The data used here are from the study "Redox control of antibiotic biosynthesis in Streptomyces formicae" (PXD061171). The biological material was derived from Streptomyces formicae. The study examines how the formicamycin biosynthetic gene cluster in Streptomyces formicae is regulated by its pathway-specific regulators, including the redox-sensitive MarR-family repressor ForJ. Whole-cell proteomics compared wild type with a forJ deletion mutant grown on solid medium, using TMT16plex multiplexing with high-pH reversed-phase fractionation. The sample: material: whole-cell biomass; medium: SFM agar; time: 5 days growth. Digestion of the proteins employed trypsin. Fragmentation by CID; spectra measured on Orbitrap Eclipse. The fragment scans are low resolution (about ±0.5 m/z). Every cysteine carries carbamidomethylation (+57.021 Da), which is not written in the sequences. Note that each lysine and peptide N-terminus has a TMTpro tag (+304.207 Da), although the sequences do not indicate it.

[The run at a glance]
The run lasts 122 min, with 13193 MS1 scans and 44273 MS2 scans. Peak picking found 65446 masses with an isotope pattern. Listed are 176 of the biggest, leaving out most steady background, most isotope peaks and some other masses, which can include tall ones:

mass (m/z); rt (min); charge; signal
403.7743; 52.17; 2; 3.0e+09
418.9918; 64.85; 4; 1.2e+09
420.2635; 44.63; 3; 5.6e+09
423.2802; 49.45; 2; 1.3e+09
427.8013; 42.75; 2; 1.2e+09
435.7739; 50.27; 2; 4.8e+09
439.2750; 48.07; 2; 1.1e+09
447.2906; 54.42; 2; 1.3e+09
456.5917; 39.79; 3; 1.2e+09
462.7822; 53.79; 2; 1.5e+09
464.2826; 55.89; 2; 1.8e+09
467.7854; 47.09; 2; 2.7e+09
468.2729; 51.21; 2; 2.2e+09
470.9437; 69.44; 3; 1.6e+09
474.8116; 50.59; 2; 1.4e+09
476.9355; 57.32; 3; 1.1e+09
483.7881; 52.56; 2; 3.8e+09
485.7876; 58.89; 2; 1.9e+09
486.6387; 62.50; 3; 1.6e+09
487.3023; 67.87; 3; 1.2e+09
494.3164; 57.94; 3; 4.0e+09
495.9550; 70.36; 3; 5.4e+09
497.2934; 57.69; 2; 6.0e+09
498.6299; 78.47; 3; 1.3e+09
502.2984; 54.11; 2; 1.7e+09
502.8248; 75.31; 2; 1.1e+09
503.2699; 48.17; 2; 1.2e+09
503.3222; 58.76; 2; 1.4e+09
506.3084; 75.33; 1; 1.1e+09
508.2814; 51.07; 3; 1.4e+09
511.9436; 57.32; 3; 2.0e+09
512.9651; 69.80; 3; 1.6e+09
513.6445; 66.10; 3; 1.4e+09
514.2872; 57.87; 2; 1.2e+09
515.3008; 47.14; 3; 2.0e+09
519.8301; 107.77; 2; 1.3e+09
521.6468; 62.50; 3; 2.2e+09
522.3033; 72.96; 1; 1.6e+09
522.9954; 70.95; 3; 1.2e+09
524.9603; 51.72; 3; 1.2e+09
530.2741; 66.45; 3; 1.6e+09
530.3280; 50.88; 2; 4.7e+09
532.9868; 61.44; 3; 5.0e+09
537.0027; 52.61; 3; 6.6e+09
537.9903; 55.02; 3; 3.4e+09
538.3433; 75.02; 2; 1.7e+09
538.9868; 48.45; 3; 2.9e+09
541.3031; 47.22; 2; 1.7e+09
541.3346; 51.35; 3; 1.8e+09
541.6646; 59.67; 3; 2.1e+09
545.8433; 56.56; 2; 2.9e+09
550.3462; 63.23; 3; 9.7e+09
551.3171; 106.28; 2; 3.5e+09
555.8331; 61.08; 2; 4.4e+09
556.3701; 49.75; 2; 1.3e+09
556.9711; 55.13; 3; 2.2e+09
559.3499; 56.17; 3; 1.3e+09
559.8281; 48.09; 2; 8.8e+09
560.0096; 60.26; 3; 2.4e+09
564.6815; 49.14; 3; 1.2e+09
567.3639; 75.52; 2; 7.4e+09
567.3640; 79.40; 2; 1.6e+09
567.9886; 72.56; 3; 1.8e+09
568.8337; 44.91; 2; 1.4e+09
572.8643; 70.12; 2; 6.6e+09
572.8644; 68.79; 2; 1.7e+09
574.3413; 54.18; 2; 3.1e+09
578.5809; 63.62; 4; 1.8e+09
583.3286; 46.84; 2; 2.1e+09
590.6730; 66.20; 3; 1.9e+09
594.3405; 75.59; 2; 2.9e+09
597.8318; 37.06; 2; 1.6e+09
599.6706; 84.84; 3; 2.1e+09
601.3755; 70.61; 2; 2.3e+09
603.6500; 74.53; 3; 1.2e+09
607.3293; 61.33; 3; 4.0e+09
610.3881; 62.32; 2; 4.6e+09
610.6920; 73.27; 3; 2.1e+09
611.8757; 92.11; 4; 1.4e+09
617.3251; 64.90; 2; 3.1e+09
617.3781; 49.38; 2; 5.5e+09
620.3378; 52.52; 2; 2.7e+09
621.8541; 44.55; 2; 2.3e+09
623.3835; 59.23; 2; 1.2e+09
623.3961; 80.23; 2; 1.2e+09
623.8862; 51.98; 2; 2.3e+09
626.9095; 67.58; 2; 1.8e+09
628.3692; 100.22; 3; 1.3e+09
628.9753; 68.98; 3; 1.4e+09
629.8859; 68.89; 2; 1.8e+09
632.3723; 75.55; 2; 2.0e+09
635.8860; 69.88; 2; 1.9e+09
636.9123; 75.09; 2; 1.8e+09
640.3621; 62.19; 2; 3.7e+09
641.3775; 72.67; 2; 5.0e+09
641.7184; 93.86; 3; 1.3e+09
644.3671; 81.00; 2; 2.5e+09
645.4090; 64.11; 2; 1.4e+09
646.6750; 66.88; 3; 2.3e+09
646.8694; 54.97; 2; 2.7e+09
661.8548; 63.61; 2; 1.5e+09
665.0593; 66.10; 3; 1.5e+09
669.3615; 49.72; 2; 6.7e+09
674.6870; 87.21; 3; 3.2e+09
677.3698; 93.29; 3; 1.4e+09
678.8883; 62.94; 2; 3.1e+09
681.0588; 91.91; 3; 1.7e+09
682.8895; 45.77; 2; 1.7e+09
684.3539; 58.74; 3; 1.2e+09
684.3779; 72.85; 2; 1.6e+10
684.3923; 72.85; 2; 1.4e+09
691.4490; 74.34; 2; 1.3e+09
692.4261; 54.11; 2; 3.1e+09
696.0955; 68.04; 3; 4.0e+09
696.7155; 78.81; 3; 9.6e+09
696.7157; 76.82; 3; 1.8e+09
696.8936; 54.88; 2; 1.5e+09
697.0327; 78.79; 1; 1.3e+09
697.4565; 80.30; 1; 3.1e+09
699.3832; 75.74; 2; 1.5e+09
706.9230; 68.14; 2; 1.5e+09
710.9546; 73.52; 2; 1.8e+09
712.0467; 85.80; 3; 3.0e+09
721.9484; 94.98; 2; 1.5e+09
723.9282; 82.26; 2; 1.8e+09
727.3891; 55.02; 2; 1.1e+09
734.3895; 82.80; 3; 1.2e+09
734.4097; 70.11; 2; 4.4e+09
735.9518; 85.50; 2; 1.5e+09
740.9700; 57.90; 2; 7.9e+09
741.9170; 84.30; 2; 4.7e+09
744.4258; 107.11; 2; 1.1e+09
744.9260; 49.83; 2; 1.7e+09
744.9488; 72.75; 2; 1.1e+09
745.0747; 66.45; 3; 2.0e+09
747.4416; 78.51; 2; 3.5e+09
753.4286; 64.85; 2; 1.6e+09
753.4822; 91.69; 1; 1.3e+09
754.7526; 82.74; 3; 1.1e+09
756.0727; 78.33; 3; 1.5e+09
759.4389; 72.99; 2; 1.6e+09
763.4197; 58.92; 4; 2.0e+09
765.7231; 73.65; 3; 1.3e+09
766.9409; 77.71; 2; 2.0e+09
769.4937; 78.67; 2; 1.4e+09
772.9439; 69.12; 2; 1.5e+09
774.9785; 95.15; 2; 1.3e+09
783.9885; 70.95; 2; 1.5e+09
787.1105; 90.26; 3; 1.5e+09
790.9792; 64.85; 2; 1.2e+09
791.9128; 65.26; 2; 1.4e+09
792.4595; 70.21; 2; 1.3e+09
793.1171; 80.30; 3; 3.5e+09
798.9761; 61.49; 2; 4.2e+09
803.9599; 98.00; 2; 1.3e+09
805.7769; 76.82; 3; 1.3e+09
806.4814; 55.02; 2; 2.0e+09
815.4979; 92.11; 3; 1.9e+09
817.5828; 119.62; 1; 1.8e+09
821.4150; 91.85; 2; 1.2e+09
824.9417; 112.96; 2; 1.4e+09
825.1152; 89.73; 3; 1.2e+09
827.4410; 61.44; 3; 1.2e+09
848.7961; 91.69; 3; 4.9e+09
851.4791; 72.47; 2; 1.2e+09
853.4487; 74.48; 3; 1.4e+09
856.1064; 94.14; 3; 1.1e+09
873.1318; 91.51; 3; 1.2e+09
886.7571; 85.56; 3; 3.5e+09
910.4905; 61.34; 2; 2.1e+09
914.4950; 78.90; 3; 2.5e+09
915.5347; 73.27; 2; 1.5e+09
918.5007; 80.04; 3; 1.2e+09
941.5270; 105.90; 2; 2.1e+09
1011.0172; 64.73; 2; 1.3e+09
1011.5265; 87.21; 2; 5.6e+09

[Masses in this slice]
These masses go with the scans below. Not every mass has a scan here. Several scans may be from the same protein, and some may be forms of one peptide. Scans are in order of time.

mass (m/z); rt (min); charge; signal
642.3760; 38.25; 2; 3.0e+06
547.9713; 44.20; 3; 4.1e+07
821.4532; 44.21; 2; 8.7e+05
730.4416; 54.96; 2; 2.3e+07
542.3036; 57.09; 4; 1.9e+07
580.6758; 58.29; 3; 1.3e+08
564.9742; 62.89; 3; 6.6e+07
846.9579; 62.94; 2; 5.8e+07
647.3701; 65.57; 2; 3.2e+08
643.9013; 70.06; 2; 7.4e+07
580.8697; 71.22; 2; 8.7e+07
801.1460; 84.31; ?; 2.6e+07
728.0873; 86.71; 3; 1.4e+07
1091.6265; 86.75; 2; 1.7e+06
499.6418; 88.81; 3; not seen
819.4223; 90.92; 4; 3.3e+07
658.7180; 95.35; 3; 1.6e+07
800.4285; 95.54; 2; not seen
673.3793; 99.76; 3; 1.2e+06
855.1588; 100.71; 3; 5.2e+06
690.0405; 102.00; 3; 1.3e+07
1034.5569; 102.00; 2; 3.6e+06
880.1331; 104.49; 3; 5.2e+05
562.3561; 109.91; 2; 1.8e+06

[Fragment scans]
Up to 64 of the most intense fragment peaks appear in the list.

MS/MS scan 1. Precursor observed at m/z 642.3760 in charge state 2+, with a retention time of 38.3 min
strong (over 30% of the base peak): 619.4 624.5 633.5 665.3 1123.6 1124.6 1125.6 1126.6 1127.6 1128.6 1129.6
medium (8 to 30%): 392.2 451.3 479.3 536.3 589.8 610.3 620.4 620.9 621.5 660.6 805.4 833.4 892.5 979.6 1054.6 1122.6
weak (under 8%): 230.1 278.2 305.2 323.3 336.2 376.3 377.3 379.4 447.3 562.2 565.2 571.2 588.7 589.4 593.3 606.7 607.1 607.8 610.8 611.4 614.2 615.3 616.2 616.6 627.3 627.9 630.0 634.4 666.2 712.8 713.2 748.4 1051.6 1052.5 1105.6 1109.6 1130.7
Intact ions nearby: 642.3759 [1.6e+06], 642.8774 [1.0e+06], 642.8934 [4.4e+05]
Fragment assignments: y3 +PAK 619.4; y4 +E 748.4; y5 +G 805.4; y6 +S 892.5; b1 +S 392.2; b2 +S 479.3; b3 +G 536.3; b4 +E 665.3; b6 +PA 833.4; y1 or a2 451.3; p-H2O 2+ 633.5; y3 isotope 620.4; b4 isotope 666.2
Putative peptide: SSGEPAK (98%)
From: RNA-binding protein Jag (KY5_4059c, A0A291QC59)

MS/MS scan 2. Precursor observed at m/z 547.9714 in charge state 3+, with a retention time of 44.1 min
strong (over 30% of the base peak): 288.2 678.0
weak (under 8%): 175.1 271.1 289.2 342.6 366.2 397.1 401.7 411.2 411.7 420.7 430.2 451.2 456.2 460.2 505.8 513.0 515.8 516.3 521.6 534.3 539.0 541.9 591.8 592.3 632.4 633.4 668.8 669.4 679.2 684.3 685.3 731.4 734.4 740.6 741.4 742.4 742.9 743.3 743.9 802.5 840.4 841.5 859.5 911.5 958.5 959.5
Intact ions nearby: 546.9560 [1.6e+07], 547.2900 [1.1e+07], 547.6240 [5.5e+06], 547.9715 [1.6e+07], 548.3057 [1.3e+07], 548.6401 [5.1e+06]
Fragment assignments: y2 +LR 288.2; y6 684.3; y6 2+ 342.6; y8 +GV 840.4; y9 +A 911.5; b4 632.4; b5 +V 731.4; b6 2+ +A 401.7; b7 +G 859.5; b7 2+ 430.2; b8 +V 958.5; b10 2+ +HS 591.8; b12 2+ +GD 678.0; y8-H2O 2+ 411.7; b12-H2O 2+ 668.8; b4 isotope 633.4; y6 isotope 685.3; b8 isotope 959.5
Putative peptide: AAGQVAGVHSGDLR (99%)
From: Nucleopolyhedrovirus P10 family protein (KY5_1754, A0A291Q591)

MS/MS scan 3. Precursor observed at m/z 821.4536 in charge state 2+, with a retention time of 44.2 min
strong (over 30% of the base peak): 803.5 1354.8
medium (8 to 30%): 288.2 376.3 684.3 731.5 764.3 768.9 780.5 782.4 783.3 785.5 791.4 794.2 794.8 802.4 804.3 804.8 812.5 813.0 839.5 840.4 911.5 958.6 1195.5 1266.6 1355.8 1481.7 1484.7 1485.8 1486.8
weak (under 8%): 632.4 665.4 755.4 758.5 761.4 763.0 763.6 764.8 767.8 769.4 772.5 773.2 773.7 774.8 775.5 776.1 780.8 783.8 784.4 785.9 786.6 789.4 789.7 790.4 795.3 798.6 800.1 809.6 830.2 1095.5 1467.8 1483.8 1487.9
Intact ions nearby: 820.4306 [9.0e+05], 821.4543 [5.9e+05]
The same neutral mass as scan 2, at another charge and at about the same time. The peaks in common include that scan's b4, b5, b8, y2, y6, y8 and y9.
Fragment assignments: y2 +LR 288.2; y6 684.3; y8 +GV 840.4; y9 +A 911.5; y12 +GQV 1195.5; y13 +A 1266.6; b1 +A 376.3; b4 +AGQ 632.4; b5 +V 731.5; b6 +A 802.4; b8 +GV 958.6; b9 +H 1095.5; b12 +SGD 1354.8; b13 +L 1467.8; b6-NH3 785.5; p-H2O 2+ 812.5; b12 isotope 1355.8
Putative peptide: AAGQVAGVHSGDLR (99%)
From: Nucleopolyhedrovirus P10 family protein (KY5_1754, A0A291Q591)

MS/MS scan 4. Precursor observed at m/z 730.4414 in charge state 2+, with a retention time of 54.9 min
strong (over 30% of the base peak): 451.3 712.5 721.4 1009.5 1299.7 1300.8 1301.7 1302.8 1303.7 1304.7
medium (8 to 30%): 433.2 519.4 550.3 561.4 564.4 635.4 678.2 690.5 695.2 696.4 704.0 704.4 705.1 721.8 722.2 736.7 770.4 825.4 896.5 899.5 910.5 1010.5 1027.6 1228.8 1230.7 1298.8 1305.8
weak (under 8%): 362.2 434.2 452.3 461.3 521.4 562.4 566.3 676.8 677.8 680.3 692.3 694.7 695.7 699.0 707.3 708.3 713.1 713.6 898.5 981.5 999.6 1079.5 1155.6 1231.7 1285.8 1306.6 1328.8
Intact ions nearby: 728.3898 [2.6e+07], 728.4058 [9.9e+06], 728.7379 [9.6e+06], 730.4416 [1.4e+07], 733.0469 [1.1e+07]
Fragment assignments: y1 +K 451.3; y2 +I 564.4; y3 +A 635.4; y4 +T 736.7; y5 +Y 899.5; y6 +Q 1027.6; b1 +Q 433.2; b2 +Q 561.4; b4 +YT 825.4; b5 +A 896.5; b6 +I 1009.5; b3-NH3 707.3; a6 981.5; p-H2O 2+ 721.4; y1 isotope 452.3; b2 isotope 562.4
Putative peptide: QQYTAIK (99%)
From: Large ribosomal subunit protein bL21 (rplU, A0A291Q7M9)

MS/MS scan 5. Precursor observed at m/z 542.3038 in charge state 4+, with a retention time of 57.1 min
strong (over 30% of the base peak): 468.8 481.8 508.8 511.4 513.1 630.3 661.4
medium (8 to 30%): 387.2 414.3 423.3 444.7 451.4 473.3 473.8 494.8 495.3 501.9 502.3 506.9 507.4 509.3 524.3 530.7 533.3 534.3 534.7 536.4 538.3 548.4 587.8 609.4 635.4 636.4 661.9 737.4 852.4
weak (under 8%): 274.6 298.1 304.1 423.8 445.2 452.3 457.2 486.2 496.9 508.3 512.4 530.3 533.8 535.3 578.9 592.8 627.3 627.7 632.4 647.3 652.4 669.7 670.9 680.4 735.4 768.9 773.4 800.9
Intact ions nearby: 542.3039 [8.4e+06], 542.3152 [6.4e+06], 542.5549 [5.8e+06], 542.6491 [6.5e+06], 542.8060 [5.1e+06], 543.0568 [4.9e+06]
Fragment assignments: y1 +K 451.4; y2 +P 548.4; y3 +S 635.4; y5 2+ +PL 423.3; y11 2+ 768.9; y11 3+ 513.1; y13 3+ +SH 587.8; b3 +TSH 630.3; b6 2+ +PWV 506.9; b8 2+ +GD 592.8; b9 2+ +H 661.4; b10 3+ +P 473.8; b11 3+ +L 511.4; y1 isotope 452.3; y3 isotope 636.4
Putative peptide: TSHPWVGDHPLSPK (99%)
From: Putative ATP-dependent helicase (KY5_0529, A0A291Q215)

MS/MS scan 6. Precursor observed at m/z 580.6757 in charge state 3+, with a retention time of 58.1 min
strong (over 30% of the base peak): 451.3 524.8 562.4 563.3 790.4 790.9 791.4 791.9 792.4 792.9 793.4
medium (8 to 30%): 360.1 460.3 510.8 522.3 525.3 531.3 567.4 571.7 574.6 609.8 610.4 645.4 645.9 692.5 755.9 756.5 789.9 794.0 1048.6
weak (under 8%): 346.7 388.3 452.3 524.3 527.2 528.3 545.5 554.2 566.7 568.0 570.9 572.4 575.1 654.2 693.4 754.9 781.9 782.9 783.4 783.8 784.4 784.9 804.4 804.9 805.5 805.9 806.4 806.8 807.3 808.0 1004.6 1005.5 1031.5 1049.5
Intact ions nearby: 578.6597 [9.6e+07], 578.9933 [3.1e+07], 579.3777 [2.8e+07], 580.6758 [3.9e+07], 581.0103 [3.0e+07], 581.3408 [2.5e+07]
Fragment assignments: y1 +K 451.3; y2 +A 522.3; y4 +LG 692.5; b3 2+ +REE 360.1; b5 2+ +LS 460.3; b6 +E 1048.6; b6 2+ 524.8; b8 2+ +LG 609.8; b9 2+ +A 645.4; a2 562.4; p-H2O 3+ 574.6; y1 isotope 452.3; y4 isotope 693.4; b6 isotope 1049.5
Putative peptide: REELSELGAK (98%)
From: RNA-binding protein Jag (KY5_4059c, A0A291QC59)

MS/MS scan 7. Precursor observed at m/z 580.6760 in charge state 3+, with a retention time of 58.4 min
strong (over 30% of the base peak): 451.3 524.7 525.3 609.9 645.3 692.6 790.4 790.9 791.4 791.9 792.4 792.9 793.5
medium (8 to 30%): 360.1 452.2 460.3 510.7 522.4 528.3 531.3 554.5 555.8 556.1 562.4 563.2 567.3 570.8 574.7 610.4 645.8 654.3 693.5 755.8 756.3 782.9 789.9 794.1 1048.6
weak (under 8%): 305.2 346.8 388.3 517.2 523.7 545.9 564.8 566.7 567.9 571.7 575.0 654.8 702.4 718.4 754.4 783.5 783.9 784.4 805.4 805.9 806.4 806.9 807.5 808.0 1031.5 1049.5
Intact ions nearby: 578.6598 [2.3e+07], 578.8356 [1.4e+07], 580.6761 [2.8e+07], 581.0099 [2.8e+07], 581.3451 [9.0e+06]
The same precursor as scan 6 and at about the same time. Recurring here: scan 6's b5 2+, b6, b6 2+, b8 2+, b9 2+, y1, y2 and y4.
Fragment assignments: y1 +K 451.3; y2 +A 522.4; y4 +LG 692.6; y4 2+ 346.8; b3 2+ +REE 360.1; b5 2+ +LS 460.3; b6 +E 1048.6; b6 2+ 524.7; b8 2+ +LG 609.9; b9 2+ +A 645.3; b3-NH3 702.4; a2 or y3-NH3 562.4; p-H2O 3+ 574.7; y1 isotope 452.2; y4 isotope 693.5; b6 isotope 1049.5
Putative peptide: REELSELGAK (99%)
From: RNA-binding protein Jag (KY5_4059c, A0A291QC59)

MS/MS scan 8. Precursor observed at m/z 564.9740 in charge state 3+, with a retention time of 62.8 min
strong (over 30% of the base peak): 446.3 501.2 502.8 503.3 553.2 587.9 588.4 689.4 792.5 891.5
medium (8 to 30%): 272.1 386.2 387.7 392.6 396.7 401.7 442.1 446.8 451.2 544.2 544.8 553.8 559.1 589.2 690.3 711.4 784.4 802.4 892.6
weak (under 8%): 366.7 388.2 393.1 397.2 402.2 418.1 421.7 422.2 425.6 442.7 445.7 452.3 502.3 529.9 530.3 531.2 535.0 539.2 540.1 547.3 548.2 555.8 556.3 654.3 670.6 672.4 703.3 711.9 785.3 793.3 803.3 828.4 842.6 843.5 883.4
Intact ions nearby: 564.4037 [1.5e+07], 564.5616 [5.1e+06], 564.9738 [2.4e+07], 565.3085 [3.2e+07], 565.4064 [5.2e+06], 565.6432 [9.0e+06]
Fragment assignments: y2 +PR 272.1; y3 +N 386.2; y4 +D 501.2; y5 +S 588.4; y6 +T 689.4; y7 +L 802.4; y7 2+ 401.7; y8 2+ +V 451.2; b5 792.5; b5 2+ 396.7; b6 +V 891.5; b6 2+ 446.3; b7 2+ +L 502.8; b8 2+ +T 553.2; b11 2+ +SDN 711.4; y7-H2O 784.4; b9-H2O 2+ 587.9; p-H2O 3+ 559.1; y4 isotope 502.3; y6 isotope 690.3; y7-H2O isotope 785.3; b5 isotope 793.3; y7 isotope 803.3; b6 isotope 892.6
Putative peptide: LSDTAVLTSDNPR (99%)
From: UDP-N-acetylmuramoyl-L-alanyl-D-glutamate--2,6-diaminopimelate ligase (murE, A0A291Q6H7)

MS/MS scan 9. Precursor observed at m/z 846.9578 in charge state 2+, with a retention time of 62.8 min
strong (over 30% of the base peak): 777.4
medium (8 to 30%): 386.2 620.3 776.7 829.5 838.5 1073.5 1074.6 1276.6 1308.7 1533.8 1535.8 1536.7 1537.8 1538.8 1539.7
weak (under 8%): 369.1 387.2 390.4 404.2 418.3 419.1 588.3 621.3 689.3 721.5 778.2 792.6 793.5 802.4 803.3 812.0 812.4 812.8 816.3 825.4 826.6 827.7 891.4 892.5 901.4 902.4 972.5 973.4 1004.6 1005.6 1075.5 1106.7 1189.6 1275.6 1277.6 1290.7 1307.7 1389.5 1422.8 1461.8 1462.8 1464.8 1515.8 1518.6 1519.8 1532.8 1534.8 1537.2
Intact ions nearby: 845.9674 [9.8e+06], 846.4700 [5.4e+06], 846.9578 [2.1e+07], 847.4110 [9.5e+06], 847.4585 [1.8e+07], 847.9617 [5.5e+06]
The same neutral mass as scan 8, in a different charge state and at about the same time. The peaks in common include scan 8's b5, b6, y3, y5, y6 and y7.
Fragment assignments: y3 +NPR 386.2; y5 +SD 588.3; y6 +T 689.3; y7 +L 802.4; y10 +TAV 1073.5; y12 +SD 1275.6; b1 +L 418.3; b3 +SD 620.3; b5 +TA 792.6; b6 +V 891.4; b7 +L 1004.6; b10 +TSD 1307.7; b12 +NP 1518.6; y3-NH3 369.1; a1 390.4; y3 isotope 387.2; b1 isotope 419.1; b3 isotope 621.3; b12 isotope 1519.8
Putative peptide: LSDTAVLTSDNPR (90%)
From: UDP-N-acetylmuramoyl-L-alanyl-D-glutamate--2,6-diaminopimelate ligase (murE, A0A291Q6H7)

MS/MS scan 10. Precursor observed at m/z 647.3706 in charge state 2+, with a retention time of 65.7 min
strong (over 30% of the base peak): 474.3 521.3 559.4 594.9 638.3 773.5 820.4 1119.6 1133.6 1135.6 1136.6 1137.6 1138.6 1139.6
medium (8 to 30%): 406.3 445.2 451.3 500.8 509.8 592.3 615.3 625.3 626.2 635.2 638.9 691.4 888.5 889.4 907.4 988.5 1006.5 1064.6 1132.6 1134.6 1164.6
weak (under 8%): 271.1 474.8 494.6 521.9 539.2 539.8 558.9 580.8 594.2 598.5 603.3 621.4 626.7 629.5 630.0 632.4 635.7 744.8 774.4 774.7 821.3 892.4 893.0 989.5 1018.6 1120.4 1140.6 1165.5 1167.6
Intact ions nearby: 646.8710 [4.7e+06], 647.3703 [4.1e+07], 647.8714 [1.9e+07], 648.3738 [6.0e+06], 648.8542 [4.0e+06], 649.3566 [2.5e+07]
Fragment assignments: y4 474.3; y5 +E 603.3; y7 +AV 773.5; y8 +D 888.5; y8 2+ 445.2; b1 +T 406.3; b2 +D 521.3; b3 +A 592.3; b4 +V 691.4; b5 +E 820.4; b6 +S 907.4; b7 +V 1006.5; b8 +L 1119.6; y2-NH3 271.1; b7-H2O 988.5; p-H2O 2+ 638.3; y7 isotope 774.4; b5 isotope 821.3; b7-H2O isotope 989.5
Putative peptide: TDAVESVLR (99%)
From: UDP-N-acetylmuramoyl-L-alanyl-D-glutamate--2,6-diaminopimelate ligase (murE, A0A291Q6H7)

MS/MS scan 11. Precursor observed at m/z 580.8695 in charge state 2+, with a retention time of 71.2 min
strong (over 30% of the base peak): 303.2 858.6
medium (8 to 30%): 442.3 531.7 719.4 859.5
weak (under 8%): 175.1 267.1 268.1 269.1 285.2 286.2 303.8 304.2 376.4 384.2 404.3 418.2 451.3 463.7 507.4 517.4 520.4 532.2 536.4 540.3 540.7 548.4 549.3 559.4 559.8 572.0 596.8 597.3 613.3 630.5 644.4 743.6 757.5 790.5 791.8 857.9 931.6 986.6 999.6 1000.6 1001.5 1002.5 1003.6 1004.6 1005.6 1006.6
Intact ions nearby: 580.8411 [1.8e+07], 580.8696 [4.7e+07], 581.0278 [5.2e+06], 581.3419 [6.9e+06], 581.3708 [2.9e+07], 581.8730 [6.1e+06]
Fragment assignments: y1 +R 175.1; y2 +Q 303.2; y3 +D 418.2; y6 +LLI 757.5; b1 +V 404.3; b2 +L 517.4; b3 +L 630.5; b4 +I 743.6; b5 +D 858.6; b6 +Q 986.6; y2-NH3 286.2; p-H2O 2+ 572.0; b5 isotope 859.5
Putative peptide: VLLIDQR (80%); alternatively VLLLDGAR (5%)
The evidence is split between these peptides.

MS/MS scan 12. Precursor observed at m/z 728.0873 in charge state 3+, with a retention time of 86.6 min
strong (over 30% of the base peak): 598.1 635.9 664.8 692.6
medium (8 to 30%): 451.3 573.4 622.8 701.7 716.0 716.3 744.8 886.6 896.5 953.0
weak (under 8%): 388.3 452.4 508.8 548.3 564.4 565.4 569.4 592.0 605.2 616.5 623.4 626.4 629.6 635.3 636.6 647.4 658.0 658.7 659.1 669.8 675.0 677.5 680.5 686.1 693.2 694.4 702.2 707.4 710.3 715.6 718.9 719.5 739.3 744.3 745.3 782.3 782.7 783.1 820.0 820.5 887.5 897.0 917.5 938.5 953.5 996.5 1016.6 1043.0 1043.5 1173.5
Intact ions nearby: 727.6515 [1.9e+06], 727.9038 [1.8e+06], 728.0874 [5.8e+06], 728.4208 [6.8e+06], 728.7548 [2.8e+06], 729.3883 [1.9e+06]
Fragment assignments: b6 917.5; b7 +V 1016.6; b7 2+ 508.8; b8 2+ +E 573.4; b9 2+ +V 622.8; b10 2+ +D 680.5; b11 2+ +K 896.5; b12 2+ +I 953.0
Putative peptide: VAVDDIVEVDKISTA (85%); alternatively other (15%)
From: Large ribosomal subunit protein bL21 (rplU, A0A291Q7M9)

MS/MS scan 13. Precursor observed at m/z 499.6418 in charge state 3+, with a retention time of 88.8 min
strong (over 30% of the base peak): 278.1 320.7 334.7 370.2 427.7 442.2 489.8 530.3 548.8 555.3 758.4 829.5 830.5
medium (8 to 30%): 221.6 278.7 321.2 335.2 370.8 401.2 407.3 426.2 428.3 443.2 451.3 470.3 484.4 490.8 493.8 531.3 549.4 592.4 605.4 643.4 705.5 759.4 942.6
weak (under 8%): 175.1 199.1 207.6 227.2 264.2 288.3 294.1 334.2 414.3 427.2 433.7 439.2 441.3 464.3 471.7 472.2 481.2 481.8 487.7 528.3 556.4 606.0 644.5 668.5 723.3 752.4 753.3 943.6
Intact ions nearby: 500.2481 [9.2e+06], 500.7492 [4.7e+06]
Fragment assignments: y1 +R 175.1; y2 +L 288.3; y3 +L 401.2; y4 +E 530.3; y5 +L 643.4; y6 +D 758.4; y7 +A 829.5; y8 +L 942.6; y8 2+ 471.7; y9 2+ +L 528.3; b1 +H 442.2; b1 2+ 221.6; b2 +L 555.3; b2 2+ 278.1; b3 +L 668.5; b3 2+ 334.7; b4 2+ +A 370.2; b5 2+ +D 427.7; b6 2+ +L 484.4; b7 2+ +E 548.8; b8 2+ +L 605.4; a1 414.3; p-H2O 3+ 493.8; b1 isotope 443.2; y4 isotope 531.3; b2 isotope 556.4; y5 isotope 644.5; y6 isotope 759.4; y7 isotope 830.5; y8 isotope 943.6
Putative peptide: HLLADLELLR (99%)
From: Proline iminopeptidase (KY5_1937c, A0A291Q637)

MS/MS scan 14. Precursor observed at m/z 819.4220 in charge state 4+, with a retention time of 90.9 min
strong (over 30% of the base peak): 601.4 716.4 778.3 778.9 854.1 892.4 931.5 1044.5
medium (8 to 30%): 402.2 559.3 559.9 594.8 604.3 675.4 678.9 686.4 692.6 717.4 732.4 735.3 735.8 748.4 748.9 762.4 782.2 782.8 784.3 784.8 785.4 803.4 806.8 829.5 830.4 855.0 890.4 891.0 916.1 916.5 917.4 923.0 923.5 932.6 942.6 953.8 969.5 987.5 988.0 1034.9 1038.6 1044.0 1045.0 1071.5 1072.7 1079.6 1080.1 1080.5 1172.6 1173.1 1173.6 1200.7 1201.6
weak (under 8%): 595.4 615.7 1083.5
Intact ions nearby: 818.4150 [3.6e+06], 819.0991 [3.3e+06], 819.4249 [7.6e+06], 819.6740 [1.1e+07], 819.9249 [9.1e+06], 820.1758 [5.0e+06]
Fragment assignments: y5 601.4; y6 +D 716.4; y7 +L 829.5; y8 +L 942.6; y9 +E 1071.5; y10 +E 1200.7; y13 2+ +ASH 748.4; y16 2+ +HPD 923.0; y16 3+ 615.7; y17 2+ +E 988.0; y18 2+ +L 1044.5; y19 2+ +A 1079.6; y20 2+ +W 1173.1; b3 +EVA 604.3; b4 +A 675.4; b5 +G 732.4; b6 +A 803.4; b7 +Q 931.5; b14 2+ 890.4; b16 2+ +AS 969.5; b19 3+ +HEE 778.3; b22 3+ +LLD 892.4; b21 3+ or y15 2+ 854.1; y6 isotope 717.4; y7 isotope 830.4; b7 isotope 932.6; y9 isotope 1072.7; y10 isotope 1201.6
Putative peptide: EVAAGAQWALEHPDASHEELLDALIER (99%)
From: DNA gyrase subunit A (gyrA, A0ABY3WC00)

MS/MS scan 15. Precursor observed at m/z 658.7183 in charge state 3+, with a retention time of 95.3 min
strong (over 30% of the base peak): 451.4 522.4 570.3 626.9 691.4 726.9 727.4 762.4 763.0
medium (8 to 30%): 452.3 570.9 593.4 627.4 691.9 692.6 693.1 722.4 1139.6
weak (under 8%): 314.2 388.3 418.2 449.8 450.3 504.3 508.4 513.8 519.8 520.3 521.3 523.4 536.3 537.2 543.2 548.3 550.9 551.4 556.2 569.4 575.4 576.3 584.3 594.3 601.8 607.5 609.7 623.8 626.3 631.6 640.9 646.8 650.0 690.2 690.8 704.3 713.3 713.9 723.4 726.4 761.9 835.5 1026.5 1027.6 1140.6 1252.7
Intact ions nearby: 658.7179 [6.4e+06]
Fragment assignments: y1 +K 451.4; y2 +A 522.4; y3 +A 593.4; y4 +E 722.4; y5 +L 835.5; y5 2+ 418.2; b2 +TY 569.4; b6 1026.5; b6 2+ 513.8; b7 +I 1139.6; b7 2+ 570.3; b8 +L 1252.7; b8 2+ 626.9; b9 2+ +E 691.4; b10 2+ +A 726.9; b11 2+ +A 762.4; y2-H2O 504.3; y3-H2O 575.4; y4-H2O 704.3; b2-H2O 551.4; y1 isotope 452.3; y2 isotope 523.4; y3-H2O isotope 576.3; y3 isotope 594.3; y4 isotope 723.4; b6 isotope 1027.6; b7 isotope 1140.6
Putative peptide: TYTLDQILEAAK (99%)
From: Putative oxidoreductase (KY5_7262, A0A291QKD0)

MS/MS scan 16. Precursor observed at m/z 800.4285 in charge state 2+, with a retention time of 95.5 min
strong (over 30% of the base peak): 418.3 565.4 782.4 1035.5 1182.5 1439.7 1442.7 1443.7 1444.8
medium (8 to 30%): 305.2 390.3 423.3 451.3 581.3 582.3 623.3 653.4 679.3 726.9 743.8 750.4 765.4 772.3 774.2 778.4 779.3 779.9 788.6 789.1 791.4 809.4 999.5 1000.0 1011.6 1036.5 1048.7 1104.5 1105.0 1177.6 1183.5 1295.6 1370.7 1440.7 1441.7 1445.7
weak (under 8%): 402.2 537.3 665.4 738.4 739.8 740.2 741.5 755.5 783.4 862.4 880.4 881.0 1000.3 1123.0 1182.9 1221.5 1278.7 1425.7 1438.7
Fragment assignments: y3 +TFR 423.3; y5 +WE 738.4; y6 +A 809.4; y8 +PE 1035.5; y9 +F 1182.5; b1 +I 418.3; b2 +F 565.4; b5 +PEA 862.4; b6 +W 1048.7; b7 +E 1177.6; b8 +T 1278.7; b9 +F 1425.7; y2-NH3 305.2; a1 390.3; a2 537.3; y8 isotope 1036.5
Putative peptide: IFPEAWETFR (99%)
From: Proline iminopeptidase (KY5_1937c, A0A291Q637)

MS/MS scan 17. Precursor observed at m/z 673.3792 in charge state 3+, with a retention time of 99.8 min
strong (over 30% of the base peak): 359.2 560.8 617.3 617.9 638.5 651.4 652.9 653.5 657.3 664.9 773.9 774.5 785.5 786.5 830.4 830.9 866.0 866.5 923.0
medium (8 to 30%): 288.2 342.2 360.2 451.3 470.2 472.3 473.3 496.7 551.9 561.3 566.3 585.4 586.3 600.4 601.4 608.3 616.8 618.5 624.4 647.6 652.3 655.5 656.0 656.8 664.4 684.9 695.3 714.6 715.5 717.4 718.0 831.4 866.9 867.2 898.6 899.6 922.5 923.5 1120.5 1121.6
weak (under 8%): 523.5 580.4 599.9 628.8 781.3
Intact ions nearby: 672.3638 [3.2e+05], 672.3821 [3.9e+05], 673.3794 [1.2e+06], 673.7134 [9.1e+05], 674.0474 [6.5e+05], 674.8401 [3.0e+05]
Fragment assignments: y2 +IR 288.2; y3 +A 359.2; y4 +L 472.3; y5 +I 585.4; y6 +E 714.6; y7 +A 785.5; y8 +I 898.6; b2 +AF 523.5; b3 +Q 651.4; b7 1120.5; b7 2+ 560.8; b8 2+ +I 617.3; b9 2+ +A 652.9; b10 2+ +E 717.4; b11 2+ +I 773.9; b12 2+ +L 830.9; b13 2+ +A 866.0; b14 2+ +I 923.0; y3-NH3 342.2; b7-H2O 2+ 551.9; b8-H2O 2+ 608.3; y3 isotope 360.2; y5 isotope 586.3; b3 isotope 652.3; y6 isotope 715.5; y7 isotope 786.5; y8 isotope 899.6
Putative peptide: AFQPDEQIAEILAIR (90%)
From: DNA gyrase subunit A (gyrA, A0ABY3WC00)

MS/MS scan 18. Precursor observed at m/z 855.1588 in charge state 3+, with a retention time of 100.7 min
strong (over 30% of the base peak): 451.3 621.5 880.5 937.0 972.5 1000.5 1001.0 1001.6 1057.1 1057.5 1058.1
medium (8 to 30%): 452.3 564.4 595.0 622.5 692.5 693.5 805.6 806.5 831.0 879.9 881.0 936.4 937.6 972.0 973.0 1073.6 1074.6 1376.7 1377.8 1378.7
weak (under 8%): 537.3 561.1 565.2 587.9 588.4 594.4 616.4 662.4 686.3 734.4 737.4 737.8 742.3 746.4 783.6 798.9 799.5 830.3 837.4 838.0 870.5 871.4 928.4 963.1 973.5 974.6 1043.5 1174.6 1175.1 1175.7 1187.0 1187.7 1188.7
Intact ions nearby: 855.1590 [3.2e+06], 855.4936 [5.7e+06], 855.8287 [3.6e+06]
Fragment assignments: y1 +K 451.3; y2 +I 564.4; y3 +G 621.5; y4 +A 692.5; y5 +L 805.6; y8 +PWV 1187.7; y8 2+ 594.4; y13 2+ 831.0; b3 +LVV 616.4; b9 1174.6; b9 2+ 587.9; b11 +SD 1376.7; b15 2+ 937.0; b16 2+ +A 972.5; b17 2+ +G 1001.0; b18 2+ +I 1057.5; b16-H2O 2+ 963.1; b8 or y18 2+ 1073.6; y1 isotope 452.3; y3 isotope 622.5; y4 isotope 693.5; y5 isotope 806.5; b11 isotope 1377.8
Putative peptide: LVVDGDAVTSDPWVLAGIK (99%)
From: Large ribosomal subunit protein bL21 (rplU, A0A291Q7M9)

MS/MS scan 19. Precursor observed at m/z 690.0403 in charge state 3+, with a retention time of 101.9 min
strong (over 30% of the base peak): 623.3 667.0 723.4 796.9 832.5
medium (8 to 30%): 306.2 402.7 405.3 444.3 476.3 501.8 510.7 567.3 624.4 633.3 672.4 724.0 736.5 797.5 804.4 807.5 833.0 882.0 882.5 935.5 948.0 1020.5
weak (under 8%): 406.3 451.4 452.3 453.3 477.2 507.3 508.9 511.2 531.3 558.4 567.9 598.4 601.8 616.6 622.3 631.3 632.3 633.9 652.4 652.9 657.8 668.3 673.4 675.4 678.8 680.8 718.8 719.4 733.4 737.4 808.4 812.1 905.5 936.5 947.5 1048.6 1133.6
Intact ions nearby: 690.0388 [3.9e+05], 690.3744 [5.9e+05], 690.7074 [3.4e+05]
Fragment assignments: y2 +MR 306.2; y3 +V 405.3; y4 +A 476.3; y5 +F 623.3; y6 +L 736.5; y7 +A 807.5; y8 +Q 935.5; y9 +L 1048.6; y11 2+ +TD 633.3; y12 2+ +A 668.3; b2 +TT 507.3; b4 +PE 733.4; b5 +A 804.4; b5 2+ 402.7; b6 +T 905.5; b7 +D 1020.5; b7 2+ 510.7; b8 +L 1133.6; b8 2+ 567.3; b9 2+ +Q 631.3; b10 2+ +A 667.0; b11 2+ +L 723.4; b12 2+ +F 796.9; b14 2+ +AV 882.0; b15 2+ +M 948.0; y6-NH3 719.4; b8-H2O 2+ 558.4; b9-H2O 2+ 622.3; y4 isotope 477.2; y5 isotope 624.4; y6 isotope 737.4; y7 isotope 808.4; y8 isotope 936.5
Putative peptide: TTPEATDLQALFAVMR (99%)
From: UDP-N-acetylmuramoyl-L-alanyl-D-glutamate--2,6-diaminopimelate ligase (murE, A0A291Q6H7)

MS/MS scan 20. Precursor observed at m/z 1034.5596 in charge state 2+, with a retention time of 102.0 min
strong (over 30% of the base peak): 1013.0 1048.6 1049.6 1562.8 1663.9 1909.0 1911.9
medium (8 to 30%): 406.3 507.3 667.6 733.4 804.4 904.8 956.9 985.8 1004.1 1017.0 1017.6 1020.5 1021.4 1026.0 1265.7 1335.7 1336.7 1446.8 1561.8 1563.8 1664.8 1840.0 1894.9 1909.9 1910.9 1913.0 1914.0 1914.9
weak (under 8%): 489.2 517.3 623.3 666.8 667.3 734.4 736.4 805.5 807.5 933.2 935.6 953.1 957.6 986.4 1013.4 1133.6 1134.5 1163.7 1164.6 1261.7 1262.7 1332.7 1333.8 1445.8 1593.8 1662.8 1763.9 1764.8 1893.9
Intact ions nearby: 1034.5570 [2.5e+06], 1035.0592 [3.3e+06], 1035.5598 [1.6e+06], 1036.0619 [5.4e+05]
The same neutral mass as scan 19, at another charge and at about the same time. Shared peaks include that scan's b5, b7, b8, y5, y6, y7, y8 and y9.
Fragment assignments: y5 623.3; y6 +L 736.4; y7 +A 807.5; y8 +Q 935.6; y9 +L 1048.6; y10 +D 1163.7; y12 +AT 1335.7; y14 +PE 1561.8; y15 +T 1662.8; b1 +T 406.3; b2 +T 507.3; b4 +PE 733.4; b5 +A 804.4; b7 +TD 1020.5; b8 +L 1133.6; b9 +Q 1261.7; b10 +A 1332.7; b11 +L 1445.8; b13 +FA 1663.9; b15 +VM 1893.9; y13-H2O 1446.8; b2-H2O 489.2; b4 isotope 734.4; b5 isotope 805.5; b13 isotope 1664.8
Putative peptide: TTPEATDLQALFAVMR (99%)
From: UDP-N-acetylmuramoyl-L-alanyl-D-glutamate--2,6-diaminopimelate ligase (murE, A0A291Q6H7)

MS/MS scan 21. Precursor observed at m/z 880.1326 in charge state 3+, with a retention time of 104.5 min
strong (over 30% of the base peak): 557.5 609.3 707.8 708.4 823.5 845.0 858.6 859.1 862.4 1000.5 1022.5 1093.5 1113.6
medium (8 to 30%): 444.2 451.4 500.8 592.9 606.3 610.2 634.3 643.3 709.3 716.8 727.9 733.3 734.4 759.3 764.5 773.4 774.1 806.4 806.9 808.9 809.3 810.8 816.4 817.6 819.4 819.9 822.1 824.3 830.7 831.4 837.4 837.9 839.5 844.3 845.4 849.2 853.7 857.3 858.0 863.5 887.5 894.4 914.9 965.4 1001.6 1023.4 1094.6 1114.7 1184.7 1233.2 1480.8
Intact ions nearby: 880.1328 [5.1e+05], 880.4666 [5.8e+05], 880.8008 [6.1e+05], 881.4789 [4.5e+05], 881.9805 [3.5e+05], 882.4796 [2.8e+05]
Fragment assignments: y5 609.3; y6 +V 708.4; y7 +D 823.5; y8 +A 894.4; y9 +A 965.4; y10 +G 1022.5; y11 +A 1093.5; y14 2+ +TM[Oxidation]L 727.9; y16 2+ +LA 819.9; b3 +GED 606.3; b5 +PL 816.4; b6 +A 887.5; b7 +I 1000.5; b8 +L 1113.6; b8 2+ 557.5; b9 +A 1184.7; b12 2+ +TM[Oxidation]L 773.4; b13 2+ +A 808.9; b14 2+ +G 837.4; b11-H2O 2+ 707.8; b12-H2O 2+ 764.5; b11 2+ or y21 3+ 716.8; y5 isotope 610.2; y6 isotope 709.3; y7 isotope 824.3; b7 isotope 1001.6; y10 isotope 1023.4; y11 isotope 1094.6; b8 isotope 1114.7
Putative peptide: GEDPLAILATM[Oxidation]LAGAADVPAHER (99%)
From: UDP-N-acetylmuramoyl-L-alanyl-D-glutamate--2,6-diaminopimelate ligase (murE, A0A291Q6H7)

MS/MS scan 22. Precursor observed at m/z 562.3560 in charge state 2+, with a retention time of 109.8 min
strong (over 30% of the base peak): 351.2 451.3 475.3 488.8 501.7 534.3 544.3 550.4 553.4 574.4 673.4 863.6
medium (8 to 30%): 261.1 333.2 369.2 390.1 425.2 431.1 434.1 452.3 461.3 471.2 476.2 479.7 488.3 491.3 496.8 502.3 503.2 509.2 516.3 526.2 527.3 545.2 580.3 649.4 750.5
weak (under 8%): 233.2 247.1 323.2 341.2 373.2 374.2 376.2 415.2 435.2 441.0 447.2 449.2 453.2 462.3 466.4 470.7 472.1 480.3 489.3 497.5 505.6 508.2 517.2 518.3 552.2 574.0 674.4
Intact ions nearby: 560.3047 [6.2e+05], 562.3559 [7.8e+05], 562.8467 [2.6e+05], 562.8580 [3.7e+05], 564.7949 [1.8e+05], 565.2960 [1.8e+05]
Fragment assignments: no assignments
Putative peptide: no peptide assigned

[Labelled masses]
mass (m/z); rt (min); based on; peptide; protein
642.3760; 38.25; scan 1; SSGEPAK; RNA-binding protein Jag (A0A291QC59)
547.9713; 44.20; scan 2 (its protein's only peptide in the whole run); AAGQVAGVHSGDLR; Nucleopolyhedrovirus P10 family protein (A0A291Q591) (rests on one peptide)
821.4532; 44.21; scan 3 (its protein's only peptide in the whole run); AAGQVAGVHSGDLR; Nucleopolyhedrovirus P10 family protein (A0A291Q591) (rests on one peptide)
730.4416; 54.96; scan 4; QQYTAIK; rplU
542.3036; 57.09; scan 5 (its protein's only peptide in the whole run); TSHPWVGDHPLSPK; Putative ATP-dependent helicase (A0A291Q215) (rests on one peptide)
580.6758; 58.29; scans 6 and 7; REELSELGAK; RNA-binding protein Jag (A0A291QC59)
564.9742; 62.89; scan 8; LSDTAVLTSDNPR; murE
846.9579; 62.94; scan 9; LSDTAVLTSDNPR; murE
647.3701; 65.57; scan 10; TDAVESVLR; murE
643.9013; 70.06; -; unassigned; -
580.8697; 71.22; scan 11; VLLIDQR (uncertain); -
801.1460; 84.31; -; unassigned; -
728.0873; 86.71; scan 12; VAVDDIVEVDKISTA; rplU
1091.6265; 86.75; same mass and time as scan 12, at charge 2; VAVDDIVEVDKISTA; rplU
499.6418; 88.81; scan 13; HLLADLELLR; Proline iminopeptidase (A0A291Q637)
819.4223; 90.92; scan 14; EVAAGAQWALEHPDASHEELLDALIER; gyrA
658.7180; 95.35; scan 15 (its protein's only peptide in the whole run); TYTLDQILEAAK; Putative oxidoreductase (A0A291QKD0) (rests on one peptide)
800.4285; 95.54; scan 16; IFPEAWETFR; Proline iminopeptidase (A0A291Q637)
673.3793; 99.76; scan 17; AFQPDEQIAEILAIR; gyrA
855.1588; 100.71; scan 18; LVVDGDAVTSDPWVLAGIK; rplU
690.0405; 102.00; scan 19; TTPEATDLQALFAVMR; murE
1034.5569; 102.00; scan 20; TTPEATDLQALFAVMR; murE
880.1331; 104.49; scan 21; GEDPLAILATM[Oxidation]LAGAADVPAHER; murE
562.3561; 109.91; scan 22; unassigned; -

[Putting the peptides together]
- Scans 1, 6 and 7: 2 peptides of RNA-binding protein Jag (KY5_4059c, A0A291QC59). These scans cover residues 110-119 and 126-132 of its 171 residues.
- Scans 4, 12 and 18: 3 peptides of Large ribosomal subunit protein bL21 (rplU, A0A291Q7M9). These scans cover residues 14-28, 40-58 and 91-97 of its 106 residues.
- Scans 8, 9, 10, 19, 20 and 21: 4 peptides of UDP-N-acetylmuramoyl-L-alanyl-D-glutamate--2,6-diaminopimelate ligase (murE, A0A291Q6H7). These scans cover residues 165-180, 366-374 and 409-444 of its 505 residues.
- Scans 13 and 16: 2 peptides of Proline iminopeptidase (KY5_1937c, A0A291Q637). These scans cover residues 91-100 and 157-166 of its 317 residues.
- Scans 14 and 17: 2 peptides of DNA gyrase subunit A (gyrA, A0ABY3WC00). These scans cover residues 202-228 and 606-620 of its 874 residues.